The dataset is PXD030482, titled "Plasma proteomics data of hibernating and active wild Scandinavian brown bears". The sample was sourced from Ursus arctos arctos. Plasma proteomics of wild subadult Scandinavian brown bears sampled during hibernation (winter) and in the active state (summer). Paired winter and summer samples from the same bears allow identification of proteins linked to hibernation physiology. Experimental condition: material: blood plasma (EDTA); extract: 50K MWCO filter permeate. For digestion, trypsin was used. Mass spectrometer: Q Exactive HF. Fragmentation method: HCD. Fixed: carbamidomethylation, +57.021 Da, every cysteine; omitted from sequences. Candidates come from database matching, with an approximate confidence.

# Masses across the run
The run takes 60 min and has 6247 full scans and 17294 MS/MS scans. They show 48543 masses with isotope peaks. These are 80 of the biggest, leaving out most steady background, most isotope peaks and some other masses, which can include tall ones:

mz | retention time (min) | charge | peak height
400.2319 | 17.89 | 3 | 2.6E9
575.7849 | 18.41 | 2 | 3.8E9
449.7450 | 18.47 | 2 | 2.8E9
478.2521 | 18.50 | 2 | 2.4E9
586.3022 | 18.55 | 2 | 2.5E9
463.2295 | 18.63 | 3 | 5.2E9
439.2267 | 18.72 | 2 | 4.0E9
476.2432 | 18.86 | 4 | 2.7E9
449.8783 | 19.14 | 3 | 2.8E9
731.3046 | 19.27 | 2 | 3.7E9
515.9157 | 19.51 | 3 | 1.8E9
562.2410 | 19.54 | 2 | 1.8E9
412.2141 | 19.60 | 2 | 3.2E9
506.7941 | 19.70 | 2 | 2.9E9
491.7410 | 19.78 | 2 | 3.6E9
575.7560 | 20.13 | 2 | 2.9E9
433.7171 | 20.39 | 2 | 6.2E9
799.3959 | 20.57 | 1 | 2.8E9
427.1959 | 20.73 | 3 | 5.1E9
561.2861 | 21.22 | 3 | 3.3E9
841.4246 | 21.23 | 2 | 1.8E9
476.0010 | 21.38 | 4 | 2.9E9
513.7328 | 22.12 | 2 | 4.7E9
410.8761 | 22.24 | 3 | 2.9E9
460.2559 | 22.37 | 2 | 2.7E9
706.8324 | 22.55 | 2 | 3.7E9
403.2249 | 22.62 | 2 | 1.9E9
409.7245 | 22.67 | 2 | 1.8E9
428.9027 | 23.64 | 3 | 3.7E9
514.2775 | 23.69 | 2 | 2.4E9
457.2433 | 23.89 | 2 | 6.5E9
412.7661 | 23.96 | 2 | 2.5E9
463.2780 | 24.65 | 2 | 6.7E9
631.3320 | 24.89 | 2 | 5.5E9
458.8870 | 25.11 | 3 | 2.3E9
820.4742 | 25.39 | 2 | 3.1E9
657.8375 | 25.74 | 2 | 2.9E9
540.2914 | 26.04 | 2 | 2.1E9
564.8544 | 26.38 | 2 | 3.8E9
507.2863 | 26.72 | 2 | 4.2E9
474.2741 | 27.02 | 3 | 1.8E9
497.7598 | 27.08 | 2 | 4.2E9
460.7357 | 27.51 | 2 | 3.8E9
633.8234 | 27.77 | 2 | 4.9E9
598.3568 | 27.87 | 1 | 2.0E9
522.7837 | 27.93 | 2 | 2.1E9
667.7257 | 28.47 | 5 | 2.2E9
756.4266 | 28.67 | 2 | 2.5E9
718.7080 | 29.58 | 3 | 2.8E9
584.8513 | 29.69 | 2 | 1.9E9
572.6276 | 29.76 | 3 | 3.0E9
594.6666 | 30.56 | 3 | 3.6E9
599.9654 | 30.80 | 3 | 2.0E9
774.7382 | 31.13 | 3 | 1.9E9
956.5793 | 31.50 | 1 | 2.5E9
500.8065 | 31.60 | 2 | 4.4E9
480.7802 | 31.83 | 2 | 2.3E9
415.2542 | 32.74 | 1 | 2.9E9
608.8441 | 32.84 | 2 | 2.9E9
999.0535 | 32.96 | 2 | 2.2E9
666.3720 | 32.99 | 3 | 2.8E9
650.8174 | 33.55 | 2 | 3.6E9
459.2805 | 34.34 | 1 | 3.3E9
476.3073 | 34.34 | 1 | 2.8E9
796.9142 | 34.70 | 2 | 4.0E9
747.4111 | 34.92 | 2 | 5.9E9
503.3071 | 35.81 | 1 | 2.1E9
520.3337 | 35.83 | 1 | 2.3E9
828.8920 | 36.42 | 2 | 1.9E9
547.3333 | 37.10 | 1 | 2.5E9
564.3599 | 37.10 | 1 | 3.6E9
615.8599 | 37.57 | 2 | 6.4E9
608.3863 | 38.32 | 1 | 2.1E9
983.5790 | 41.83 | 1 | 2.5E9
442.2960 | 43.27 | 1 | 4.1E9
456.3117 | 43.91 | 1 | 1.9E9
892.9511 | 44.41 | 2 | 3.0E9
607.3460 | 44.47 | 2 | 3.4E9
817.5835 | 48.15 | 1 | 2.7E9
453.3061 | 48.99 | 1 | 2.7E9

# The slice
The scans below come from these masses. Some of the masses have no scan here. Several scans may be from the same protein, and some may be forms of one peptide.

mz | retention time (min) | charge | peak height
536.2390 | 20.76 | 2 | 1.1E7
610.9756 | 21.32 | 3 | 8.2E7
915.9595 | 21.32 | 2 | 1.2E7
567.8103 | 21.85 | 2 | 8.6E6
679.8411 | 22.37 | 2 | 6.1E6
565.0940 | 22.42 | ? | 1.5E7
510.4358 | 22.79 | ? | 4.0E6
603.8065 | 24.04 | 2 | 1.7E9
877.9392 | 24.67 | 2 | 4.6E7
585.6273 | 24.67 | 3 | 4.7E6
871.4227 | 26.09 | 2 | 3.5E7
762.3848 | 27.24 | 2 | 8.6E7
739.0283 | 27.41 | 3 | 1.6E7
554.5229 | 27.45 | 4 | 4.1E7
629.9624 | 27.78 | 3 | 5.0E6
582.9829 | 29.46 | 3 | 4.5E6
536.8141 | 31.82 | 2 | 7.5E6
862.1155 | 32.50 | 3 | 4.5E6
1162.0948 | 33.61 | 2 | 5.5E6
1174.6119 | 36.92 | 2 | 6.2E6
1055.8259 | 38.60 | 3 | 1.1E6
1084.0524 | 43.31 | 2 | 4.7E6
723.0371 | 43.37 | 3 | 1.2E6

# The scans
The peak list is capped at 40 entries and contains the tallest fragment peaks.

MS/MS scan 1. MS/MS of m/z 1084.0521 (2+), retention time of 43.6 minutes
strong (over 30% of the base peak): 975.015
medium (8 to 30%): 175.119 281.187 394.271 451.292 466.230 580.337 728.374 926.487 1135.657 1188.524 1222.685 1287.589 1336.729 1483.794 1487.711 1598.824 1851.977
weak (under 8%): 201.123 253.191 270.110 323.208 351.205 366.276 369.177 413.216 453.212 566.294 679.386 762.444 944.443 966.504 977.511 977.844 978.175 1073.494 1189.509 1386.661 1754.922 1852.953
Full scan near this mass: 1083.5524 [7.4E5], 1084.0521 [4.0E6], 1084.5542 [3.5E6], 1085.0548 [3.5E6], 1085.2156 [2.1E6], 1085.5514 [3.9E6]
Fragment assignments:
975.015	y17 2+
1135.657	y9
1598.824	y13
1483.794	y12
466.230	int. PPGVD
926.487	y16 2+
1851.977	y16
175.119	y1
1222.685	y10
1336.729	y11
369.177	int. PGVD
351.205	int. PPGV
566.294	y4
453.212	y3
1754.922	y15
966.504	y17-NH3 2+
Interpretation: SMPPGVDFNSPFLVIIYDR, probability 0.99

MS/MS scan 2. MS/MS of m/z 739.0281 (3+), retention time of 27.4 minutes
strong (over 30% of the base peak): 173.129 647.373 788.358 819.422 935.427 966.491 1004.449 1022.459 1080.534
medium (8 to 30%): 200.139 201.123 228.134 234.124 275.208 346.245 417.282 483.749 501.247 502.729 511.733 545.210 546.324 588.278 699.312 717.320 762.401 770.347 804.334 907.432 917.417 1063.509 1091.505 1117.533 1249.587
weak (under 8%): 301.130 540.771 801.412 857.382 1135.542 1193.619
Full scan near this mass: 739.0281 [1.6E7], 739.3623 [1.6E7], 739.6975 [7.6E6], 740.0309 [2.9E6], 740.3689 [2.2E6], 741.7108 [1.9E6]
Fragment assignments:
819.422	y8
1004.449	b9-H2O
1080.534	y10
788.358	b7
1022.459	b9
966.491	y9
935.427	b8
647.373	y6
173.129	a2
1063.509	y10-NH3
717.320	b6
1117.533	b10-H2O
762.401	y7
417.282	y4
1249.587	b11
501.247	b4
275.208	y2
588.278	b5
483.749	y9 2+
917.417	b8-H2O
201.123	b2
770.347	b7-H2O
346.245	y3
699.312	b6-H2O
502.729	b9-H2O 2+
907.432	a8
546.324	y5
228.134	int. IN
200.139	int. AK
511.733	b9 2+
801.412	y8-H2O
301.130	int. YH
1193.619	y11
1135.542	b10
540.771	y10 2+
Interpretation: SLYHSEAFSINFGDTEAAKK, probability 0.99

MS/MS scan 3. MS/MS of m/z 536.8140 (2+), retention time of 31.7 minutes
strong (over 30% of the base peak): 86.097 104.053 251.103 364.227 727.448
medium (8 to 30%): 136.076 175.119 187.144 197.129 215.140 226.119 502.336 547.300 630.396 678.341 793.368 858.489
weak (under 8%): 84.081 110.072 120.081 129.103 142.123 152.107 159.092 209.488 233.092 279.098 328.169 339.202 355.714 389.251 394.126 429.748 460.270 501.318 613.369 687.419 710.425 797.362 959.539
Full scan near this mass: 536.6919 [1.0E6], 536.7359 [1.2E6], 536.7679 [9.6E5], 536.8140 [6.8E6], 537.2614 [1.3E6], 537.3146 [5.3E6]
Fragment assignments:
727.448	y6
104.053	M immonium
86.097	L/I immonium
364.227	y6 2+
858.489	y7
197.129	b2-H2O
215.140	b2
187.144	a2
175.119	y1
502.336	y4
630.396	y5
226.119	int. PQ
959.539	y8
355.714	y6-NH3 2+
389.251	y3
328.169	b3-H2O
339.202	int. PQL
710.425	y6-NH3
613.369	y5-NH3
429.748	y7 2+
Interpretation: LTMPQLTLR, probability 0.99

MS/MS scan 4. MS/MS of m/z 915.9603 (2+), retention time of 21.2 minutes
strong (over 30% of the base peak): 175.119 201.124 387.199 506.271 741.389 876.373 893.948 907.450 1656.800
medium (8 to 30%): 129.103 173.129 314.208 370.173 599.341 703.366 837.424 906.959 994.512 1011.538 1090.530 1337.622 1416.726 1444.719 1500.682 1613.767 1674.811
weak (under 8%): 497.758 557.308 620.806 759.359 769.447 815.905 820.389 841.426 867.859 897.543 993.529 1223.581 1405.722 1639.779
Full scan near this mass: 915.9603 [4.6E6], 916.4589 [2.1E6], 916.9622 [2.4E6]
Fragment assignments:
506.271	y9 2+
175.119	y1
907.450	prec-NH3 2+
1656.800	b15
741.389	y7
387.199	y3
201.124	b2
370.173	y3-NH3
906.959	prec-H2O 2+
173.129	a2
1444.719	b13
1090.530	b9
1500.682	y13-NH3
1011.538	y9
314.208	b3
1416.726	a13
1337.622	y12-NH3
994.512	y9-NH3
1613.767	y14-NH3
820.389	b7
993.529	y9-H2O
1223.581	y11-NH3
815.905	y14 2+
759.359	y13 2+
497.758	y9-NH3 2+
557.308	y5
620.806	y11 2+
1639.779	b15-NH3
Interpretation: TVIYNNN[+0.9840]NRPSGIPDR, probability 0.99

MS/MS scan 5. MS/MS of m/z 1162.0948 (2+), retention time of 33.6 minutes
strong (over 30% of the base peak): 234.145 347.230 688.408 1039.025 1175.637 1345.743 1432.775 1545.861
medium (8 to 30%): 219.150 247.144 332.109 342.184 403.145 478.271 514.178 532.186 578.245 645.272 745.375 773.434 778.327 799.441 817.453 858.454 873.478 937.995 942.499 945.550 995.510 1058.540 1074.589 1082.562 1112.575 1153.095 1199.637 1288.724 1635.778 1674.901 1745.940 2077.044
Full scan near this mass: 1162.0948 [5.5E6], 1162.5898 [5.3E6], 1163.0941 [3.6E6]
Fragment assignments:
688.408	y6
1432.775	y13
1175.637	y10
1345.743	y12
1545.861	y14
234.145	y2
1039.025	y19 2+
347.230	y3
937.995	y17 2+
219.150	a2
1745.940	y16
817.453	y7
478.271	y4
945.550	y8
1674.901	y15
247.144	b2
995.510	y18 2+
1635.778	b15
1074.589	y9
873.478	y16 2+
799.441	y7-H2O
1288.724	y11
332.109	int. SN[+0.9840]E
778.327	b7
1153.095	prec-H2O 2+
403.145	int. SN[+0.9840]EA
342.184	int. PLM
2077.044	y19
773.434	y14 2+
578.245	b5
Interpretation: VFSN[+0.9840]EAELSGITEKEPLMLSK, probability 0.99

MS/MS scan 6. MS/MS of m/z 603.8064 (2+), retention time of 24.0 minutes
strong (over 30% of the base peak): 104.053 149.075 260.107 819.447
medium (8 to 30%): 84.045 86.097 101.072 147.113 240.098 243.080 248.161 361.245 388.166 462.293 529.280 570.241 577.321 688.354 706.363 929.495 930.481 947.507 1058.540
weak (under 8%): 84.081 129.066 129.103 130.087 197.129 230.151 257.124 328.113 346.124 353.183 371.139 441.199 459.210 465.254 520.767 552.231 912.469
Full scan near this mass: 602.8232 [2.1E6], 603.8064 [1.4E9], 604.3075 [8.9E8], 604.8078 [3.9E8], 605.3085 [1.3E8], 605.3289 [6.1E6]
Fragment assignments:
104.053	M immonium
260.107	b2
819.447	y7
930.481	y8-NH3
706.363	y6
947.507	y8
248.161	y2
462.293	y4
243.080	b2-NH3
577.321	y5
529.280	y9-H2O 2+
929.495	y8-H2O
1058.540	y9-NH3
101.072	Q immonium
388.166	b3
147.113	y1
361.245	y3
86.097	L/I immonium
84.045	E-H2O immonium
688.354	y6-H2O
129.103	y1-H2O
465.254	y8-H2O 2+
459.210	int. LEDT
130.087	y1-NH3
257.124	int. QQ
328.113	int. EDT-H2O
230.151	y2-H2O
84.081	K-NH3 immonium
346.124	int. EDT
371.139	b3-NH3
Interpretation: MQQLEDTLTK, probability 0.99

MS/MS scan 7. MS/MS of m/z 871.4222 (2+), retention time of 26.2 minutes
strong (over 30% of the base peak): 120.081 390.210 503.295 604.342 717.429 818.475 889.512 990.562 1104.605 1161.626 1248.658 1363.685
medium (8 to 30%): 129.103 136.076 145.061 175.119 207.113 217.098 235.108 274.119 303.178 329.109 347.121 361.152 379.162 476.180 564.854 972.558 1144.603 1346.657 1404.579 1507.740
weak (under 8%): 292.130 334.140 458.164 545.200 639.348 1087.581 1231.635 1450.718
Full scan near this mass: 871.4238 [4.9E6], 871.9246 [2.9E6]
Fragment assignments:
889.512	y9
818.475	y8
604.342	y6
1161.626	y12
990.562	y10
390.210	y4
717.429	y7
1363.685	y14
1248.658	y13
120.081	F immonium
503.295	y5
1104.605	y11
235.108	b2
207.113	a2
274.119	b3-H2O
175.119	y1
303.178	y3
1507.740	y16
1144.603	y12-NH3
217.098	b2-H2O
361.152	b4-H2O
972.558	y10-H2O
145.061	int. SG
347.121	int. SGSS[+27.9949]
1346.657	y14-NH3
379.162	b4
476.180	b5-H2O
292.130	b3
1450.718	y15
1087.581	y11-NH3
1231.635	y13-NH3
Interpretation: FSGSS[+27.9949]SGNTATLTISGAR, probability 0.90

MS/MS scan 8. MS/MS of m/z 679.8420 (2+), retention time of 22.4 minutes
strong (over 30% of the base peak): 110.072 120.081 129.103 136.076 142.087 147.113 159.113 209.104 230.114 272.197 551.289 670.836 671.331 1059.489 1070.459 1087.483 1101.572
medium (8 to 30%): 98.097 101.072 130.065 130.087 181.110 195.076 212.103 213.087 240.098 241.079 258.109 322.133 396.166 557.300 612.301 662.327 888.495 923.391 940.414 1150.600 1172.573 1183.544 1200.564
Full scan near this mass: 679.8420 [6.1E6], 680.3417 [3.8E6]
Fragment assignments: no assignments
Interpretation: none found

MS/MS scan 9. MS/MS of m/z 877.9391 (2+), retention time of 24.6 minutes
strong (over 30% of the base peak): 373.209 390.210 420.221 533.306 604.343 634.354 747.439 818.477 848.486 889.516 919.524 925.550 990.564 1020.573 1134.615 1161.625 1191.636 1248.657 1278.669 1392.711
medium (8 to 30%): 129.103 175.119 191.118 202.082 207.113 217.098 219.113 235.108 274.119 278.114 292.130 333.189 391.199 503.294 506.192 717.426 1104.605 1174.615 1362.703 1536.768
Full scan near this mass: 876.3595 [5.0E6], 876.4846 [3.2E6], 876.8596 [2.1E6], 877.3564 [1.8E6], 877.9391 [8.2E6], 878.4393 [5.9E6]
Fragment assignments:
1191.636	y12
848.486	y8
919.524	y9
634.354	y6
1278.669	y13
1020.573	y10
420.221	y4
747.439	y7
1392.711	y14
1134.615	y11
533.306	y5
219.113	b2
175.119	y1
333.189	y3
191.118	a2
1174.615	y12-NH3
202.082	int. SN
1536.768	y16
Interpretation: FAGSNSGNTATLTISGTR, probability 0.99

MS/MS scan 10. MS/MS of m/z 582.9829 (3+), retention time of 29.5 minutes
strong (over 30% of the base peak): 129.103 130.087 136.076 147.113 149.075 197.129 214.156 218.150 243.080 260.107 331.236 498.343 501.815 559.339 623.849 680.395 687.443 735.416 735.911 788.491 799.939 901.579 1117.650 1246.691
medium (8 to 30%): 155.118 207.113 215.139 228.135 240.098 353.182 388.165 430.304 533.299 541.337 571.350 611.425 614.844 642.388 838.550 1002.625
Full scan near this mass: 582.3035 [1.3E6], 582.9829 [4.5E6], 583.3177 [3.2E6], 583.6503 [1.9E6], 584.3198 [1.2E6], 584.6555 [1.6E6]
Against scan 6, the neutral mass is about 540.33 Da heavier. The peaks in common include that scan's b2, b3 and y1. Moved by the same mass: scan 6's y2 to 788.491 (y7 here), y3 to 901.579 (y8 here), y4 to 1002.625 (y9 here), y5 to 1117.650 (y10 here), y6 to 1246.691 (y11 here).
Fragment assignments:
129.103	y1-H2O
788.491	y7
260.107	b2
147.113	y1
735.911	y13-NH3 2+
218.150	y2
243.080	b2-NH3
680.395	y12 2+
130.087	y1-NH3
735.416	y13-H2O 2+
623.849	y11 2+
687.443	y6
1117.650	y10
331.236	y3
799.939	y14-NH3 2+
1246.691	y11
901.579	y8
197.129	int. TL-H2O
501.815	y9 2+
1002.625	y9
614.844	y11-H2O 2+
430.304	y4
388.165	b3
541.337	y5-H2O
215.139	int. TL
Interpretation: MQQLEDTLTKEVLAK, probability 0.99

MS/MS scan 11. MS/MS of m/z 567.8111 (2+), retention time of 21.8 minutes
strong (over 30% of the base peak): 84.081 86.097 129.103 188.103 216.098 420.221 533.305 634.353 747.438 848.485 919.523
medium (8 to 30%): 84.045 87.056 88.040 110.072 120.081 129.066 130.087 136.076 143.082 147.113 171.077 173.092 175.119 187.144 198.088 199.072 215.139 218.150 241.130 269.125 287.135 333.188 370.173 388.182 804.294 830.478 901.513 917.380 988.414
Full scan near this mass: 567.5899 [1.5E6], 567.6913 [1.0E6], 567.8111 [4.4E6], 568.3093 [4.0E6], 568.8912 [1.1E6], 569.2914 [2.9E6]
Compared with scan 9, the neutral mass is about 620.26 Da lighter. Recurring here: scan 9's y1, y3, y4, y5, y6, y7, y8 and y9.
Fragment assignments:
634.353	y6
848.485	y8
216.098	b2
919.523	y9
747.438	y7
188.103	a2
533.305	y5
420.221	y4
86.097	L/I immonium
198.088	b2-H2O
370.173	b4-H2O
175.119	y1
269.125	b3-H2O
287.135	b3
187.144	int. TL-CO
333.188	y3
901.513	y9-H2O
199.072	b2-NH3
87.056	a1
215.139	int. TL
830.478	y8-H2O
173.092	int. TA
388.182	b4
Interpretation: NTATLTISGTR, probability 0.99

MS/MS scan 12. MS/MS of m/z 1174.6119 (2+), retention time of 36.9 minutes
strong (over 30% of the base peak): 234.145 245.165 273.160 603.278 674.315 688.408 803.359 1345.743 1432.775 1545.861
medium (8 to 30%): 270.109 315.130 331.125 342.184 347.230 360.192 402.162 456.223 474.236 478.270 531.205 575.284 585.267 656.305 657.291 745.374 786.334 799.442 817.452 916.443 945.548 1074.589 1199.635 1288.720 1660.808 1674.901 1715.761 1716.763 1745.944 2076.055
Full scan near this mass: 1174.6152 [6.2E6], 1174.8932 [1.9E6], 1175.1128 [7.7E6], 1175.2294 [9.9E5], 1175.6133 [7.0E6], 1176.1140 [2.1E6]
Relative to scan 5, the neutral mass is about 25.03 Da heavier. The peaks in common include scan 5's y8, y9, y11, y12, y13, y14, y15 and y16. Shifted by that mass: scan 5's b5 to 603.278, b7 to 803.359, b15 to 1660.808.
Fragment assignments:
603.278	b5
688.408	y6
803.359	b7
245.165	a2
1432.775	y13
674.315	b6
273.160	b2
1345.743	y12
234.145	y2
1545.861	y14
347.230	y3
916.443	b8
817.452	y7
360.192	b3
478.270	y4
474.236	b4
945.548	y8
402.162	int. SNEA
1674.901	y15
1745.944	y16
1660.808	b15
456.223	b4-H2O
786.334	b7-NH3
331.125	int. SNE
342.184	b3-H2O
657.291	b6-NH3
1074.589	y9
315.130	int. NEA
799.442	y7-H2O
575.284	a5
1288.720	y11
585.267	b5-H2O
656.305	b6-H2O
2076.055	y19
Interpretation: [+26.0157]-VFSNEAELSGITEKEPLMLSK, probability 0.90

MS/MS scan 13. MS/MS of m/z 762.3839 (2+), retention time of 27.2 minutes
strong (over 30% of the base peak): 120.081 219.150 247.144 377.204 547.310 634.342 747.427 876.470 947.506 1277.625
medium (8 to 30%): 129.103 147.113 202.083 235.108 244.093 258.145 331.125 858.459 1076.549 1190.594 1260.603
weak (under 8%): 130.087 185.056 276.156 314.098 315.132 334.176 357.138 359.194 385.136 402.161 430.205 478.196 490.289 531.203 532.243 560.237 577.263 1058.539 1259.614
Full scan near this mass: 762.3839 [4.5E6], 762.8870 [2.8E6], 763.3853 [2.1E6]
Fragment assignments:
120.081	F immonium
219.150	a2
947.506	y9
634.342	y6
1277.625	y12
747.427	y7
876.470	y8
377.204	y3
247.144	b2
547.310	y5
1076.549	y10
202.083	int. SN
1190.594	y11
331.125	int. SNE
147.113	y1
129.103	y1-H2O
244.093	int. NE
1260.603	y12-NH3
258.145	y2-H2O
858.459	y8-H2O
235.108	int. FS
334.176	b3
276.156	y2
1058.539	y10-H2O
490.289	y4
478.196	int. FSNE
577.263	b5
1259.614	y12-H2O
130.087	y1-NH3
315.132	int. NEA
402.161	int. SNEA
359.194	y3-H2O
560.237	b5-NH3
430.205	b4-H2O
Interpretation: VFSNEAELSGITEK, probability 0.99

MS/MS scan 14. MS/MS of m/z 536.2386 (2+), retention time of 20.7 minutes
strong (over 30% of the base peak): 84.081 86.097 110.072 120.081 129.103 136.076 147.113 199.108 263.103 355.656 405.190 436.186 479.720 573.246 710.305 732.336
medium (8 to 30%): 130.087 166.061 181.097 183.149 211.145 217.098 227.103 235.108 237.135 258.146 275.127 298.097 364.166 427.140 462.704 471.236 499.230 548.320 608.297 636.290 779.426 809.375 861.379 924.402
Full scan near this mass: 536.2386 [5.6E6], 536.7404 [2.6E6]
Fragment assignments:
120.081	F immonium
573.246	y4
110.072	H immonium
129.103	y1-H2O
355.656	y5 2+
84.081	K-NH3 immonium
263.103	b2
436.186	y3
710.305	y5
405.190	y6 2+
147.113	y1
298.097	int. HC
235.108	a2
462.704	y7 2+
130.087	y1-NH3
275.127	int. HH
237.135	int. VH
499.230	b4
471.236	a4
809.375	y6
427.140	int. HCE
608.297	a5
636.290	b5
924.402	y7
258.146	y2-H2O
Interpretation: FDVHHCEK, probability 0.99

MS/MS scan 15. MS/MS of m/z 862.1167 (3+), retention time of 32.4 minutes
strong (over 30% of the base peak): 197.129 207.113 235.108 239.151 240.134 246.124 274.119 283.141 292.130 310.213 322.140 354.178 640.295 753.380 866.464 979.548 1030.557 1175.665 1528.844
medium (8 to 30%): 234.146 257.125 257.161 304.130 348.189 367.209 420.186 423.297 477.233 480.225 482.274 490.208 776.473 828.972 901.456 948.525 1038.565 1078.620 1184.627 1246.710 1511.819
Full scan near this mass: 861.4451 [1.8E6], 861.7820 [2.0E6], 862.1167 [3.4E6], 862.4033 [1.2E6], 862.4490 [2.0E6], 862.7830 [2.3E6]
Fragment assignments:
1175.665	y10
1528.844	y14
753.380	y6
207.113	a2
640.295	y5
235.108	b2
979.548	y8
866.464	y7
274.119	int. SW
322.140	b3
354.178	int. PGQA
197.129	int. PV
292.130	int. YQ
310.213	int. PVL
283.141	int. PGQ
246.124	int. SW-CO
348.189	y3
477.233	y4
482.274	int. QQKP
1038.565	y18 2+
948.525	y17-NH3 2+
423.297	int. PVLI
1246.710	y11
420.186	int. YQQ
1078.620	y9
234.146	y2
490.208	b4-H2O
828.972	y15 2+
304.130	b3-H2O
257.161	int. QK
257.125	int. QQ
1511.819	y14-NH3
Interpretation: YASWYQQKPGQAPVLIIYENSK as its M+1 isotope, probability 0.99

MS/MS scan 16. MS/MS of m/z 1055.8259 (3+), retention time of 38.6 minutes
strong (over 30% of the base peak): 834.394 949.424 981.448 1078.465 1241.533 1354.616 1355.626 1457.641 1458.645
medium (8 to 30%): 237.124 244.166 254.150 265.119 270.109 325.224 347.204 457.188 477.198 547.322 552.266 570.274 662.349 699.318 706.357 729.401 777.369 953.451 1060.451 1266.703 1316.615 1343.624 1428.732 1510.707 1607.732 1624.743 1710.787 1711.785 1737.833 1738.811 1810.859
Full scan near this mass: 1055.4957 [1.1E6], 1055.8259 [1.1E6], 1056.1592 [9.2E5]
Fragment assignments:
1241.533	y11
1355.626	y12 13C
981.448	b8
1078.465	y10
1458.645	b12 13C
949.424	y9
1354.616	y12
1457.641	b12
547.322	y5
1510.707	y14
477.198	int. PYTD
662.349	y6
254.150	int. PVG
347.204	y3
265.119	b2
1060.451	y10-H2O
953.451	a8
457.188	int. FDHG
1711.785	b15 13C
237.124	a2
1710.787	b15
Interpretation: TYIFDHGFPYTDPVGVLYEDGDDTVATR as its M+2 isotope, probability 0.99

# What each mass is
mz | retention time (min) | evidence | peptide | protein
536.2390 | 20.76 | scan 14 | FDVHHCEK | Alpha-1-antitrypsin (A0A384CND2)
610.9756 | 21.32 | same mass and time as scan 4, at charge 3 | TVIYNNN[+0.9840]NRPSGIPDR | Ig-like domain-containing protein (A0A452TR36)
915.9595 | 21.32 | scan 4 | TVIYNNN[+0.9840]NRPSGIPDR | Ig-like domain-containing protein (A0A452TR36)
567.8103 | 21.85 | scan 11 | NTATLTISGTR | Ig-like domain-containing protein (A0A452SXD3)
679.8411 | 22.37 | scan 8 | unknown | -
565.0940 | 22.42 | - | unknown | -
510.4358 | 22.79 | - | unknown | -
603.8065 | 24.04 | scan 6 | MQQLEDTLTK | Alpha-1-antitrypsin (A0A384CND2)
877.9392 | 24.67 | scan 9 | FAGSNSGNTATLTISGTR | Ig-like domain-containing protein (A0A452SXD3)
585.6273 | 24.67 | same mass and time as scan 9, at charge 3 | FAGSNSGNTATLTISGTR | Ig-like domain-containing protein (A0A452SXD3)
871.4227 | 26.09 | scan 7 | FSGSS[+27.9949]SGNTATLTISGAR | Ig-like domain-containing protein (A0A452SX96)
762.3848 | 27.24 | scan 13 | VFSNEAELSGITEK | Alpha-1-antitrypsin (A0A384CND2)
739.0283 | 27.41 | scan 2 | SLYHSEAFSINFGDTEAAKK | Alpha-1-antitrypsin (A0A384CND2)
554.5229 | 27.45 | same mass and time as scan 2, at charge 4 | SLYHSEAFSINFGDTEAAKK | Alpha-1-antitrypsin (A0A384CND2)
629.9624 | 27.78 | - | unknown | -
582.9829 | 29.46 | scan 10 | MQQLEDTLTKEVLAK | Alpha-1-antitrypsin (A0A384CND2)
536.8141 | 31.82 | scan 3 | LTMPQLTLR | AGT
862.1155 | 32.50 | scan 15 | YASWYQQKPGQAPVLIIYENSK as its M+1 isotope | Ig-like domain-containing protein (A0A452SX96)
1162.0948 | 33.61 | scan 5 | VFSN[+0.9840]EAELSGITEKEPLMLSK | Alpha-1-antitrypsin (A0A384CND2)
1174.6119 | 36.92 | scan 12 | [+26.0157]-VFSNEAELSGITEKEPLMLSK | Alpha-1-antitrypsin (A0A384CND2)
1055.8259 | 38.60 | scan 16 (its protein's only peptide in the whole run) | TYIFDHGFPYTDPVGVLYEDGDDTVATR as its M+2 isotope | LCAT (rests on one peptide)
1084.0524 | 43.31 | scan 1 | SMPPGVDFNSPFLVIIYDR | Alpha-1-antitrypsin (A0A384CND2)
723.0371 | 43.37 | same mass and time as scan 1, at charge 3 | SMPPGVDFNSPFLVIIYDR | Alpha-1-antitrypsin (A0A384CND2)

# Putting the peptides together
- Scans 1, 2, 5, 6, 10, 12, 13 and 14: 7 peptides of Alpha-1-antitrypsin (LOC103669781, A0A384CND2, Ursus maritimus). These scans cover residues 163-182, 254-261, 287-301, 338-358 and 386-404 of its 421 residues.
- Scans 7 and 15: 2 peptides of Ig-like domain-containing protein (A0A452SX96, Ursus maritimus). These scans cover residues 50-71 and 80-97 of its 147 residues.
- Scans 9 and 11: 2 peptides of Ig-like domain-containing protein (A0A452SXD3, Ursus maritimus). These scans cover residues 116-133 of its 173 residues.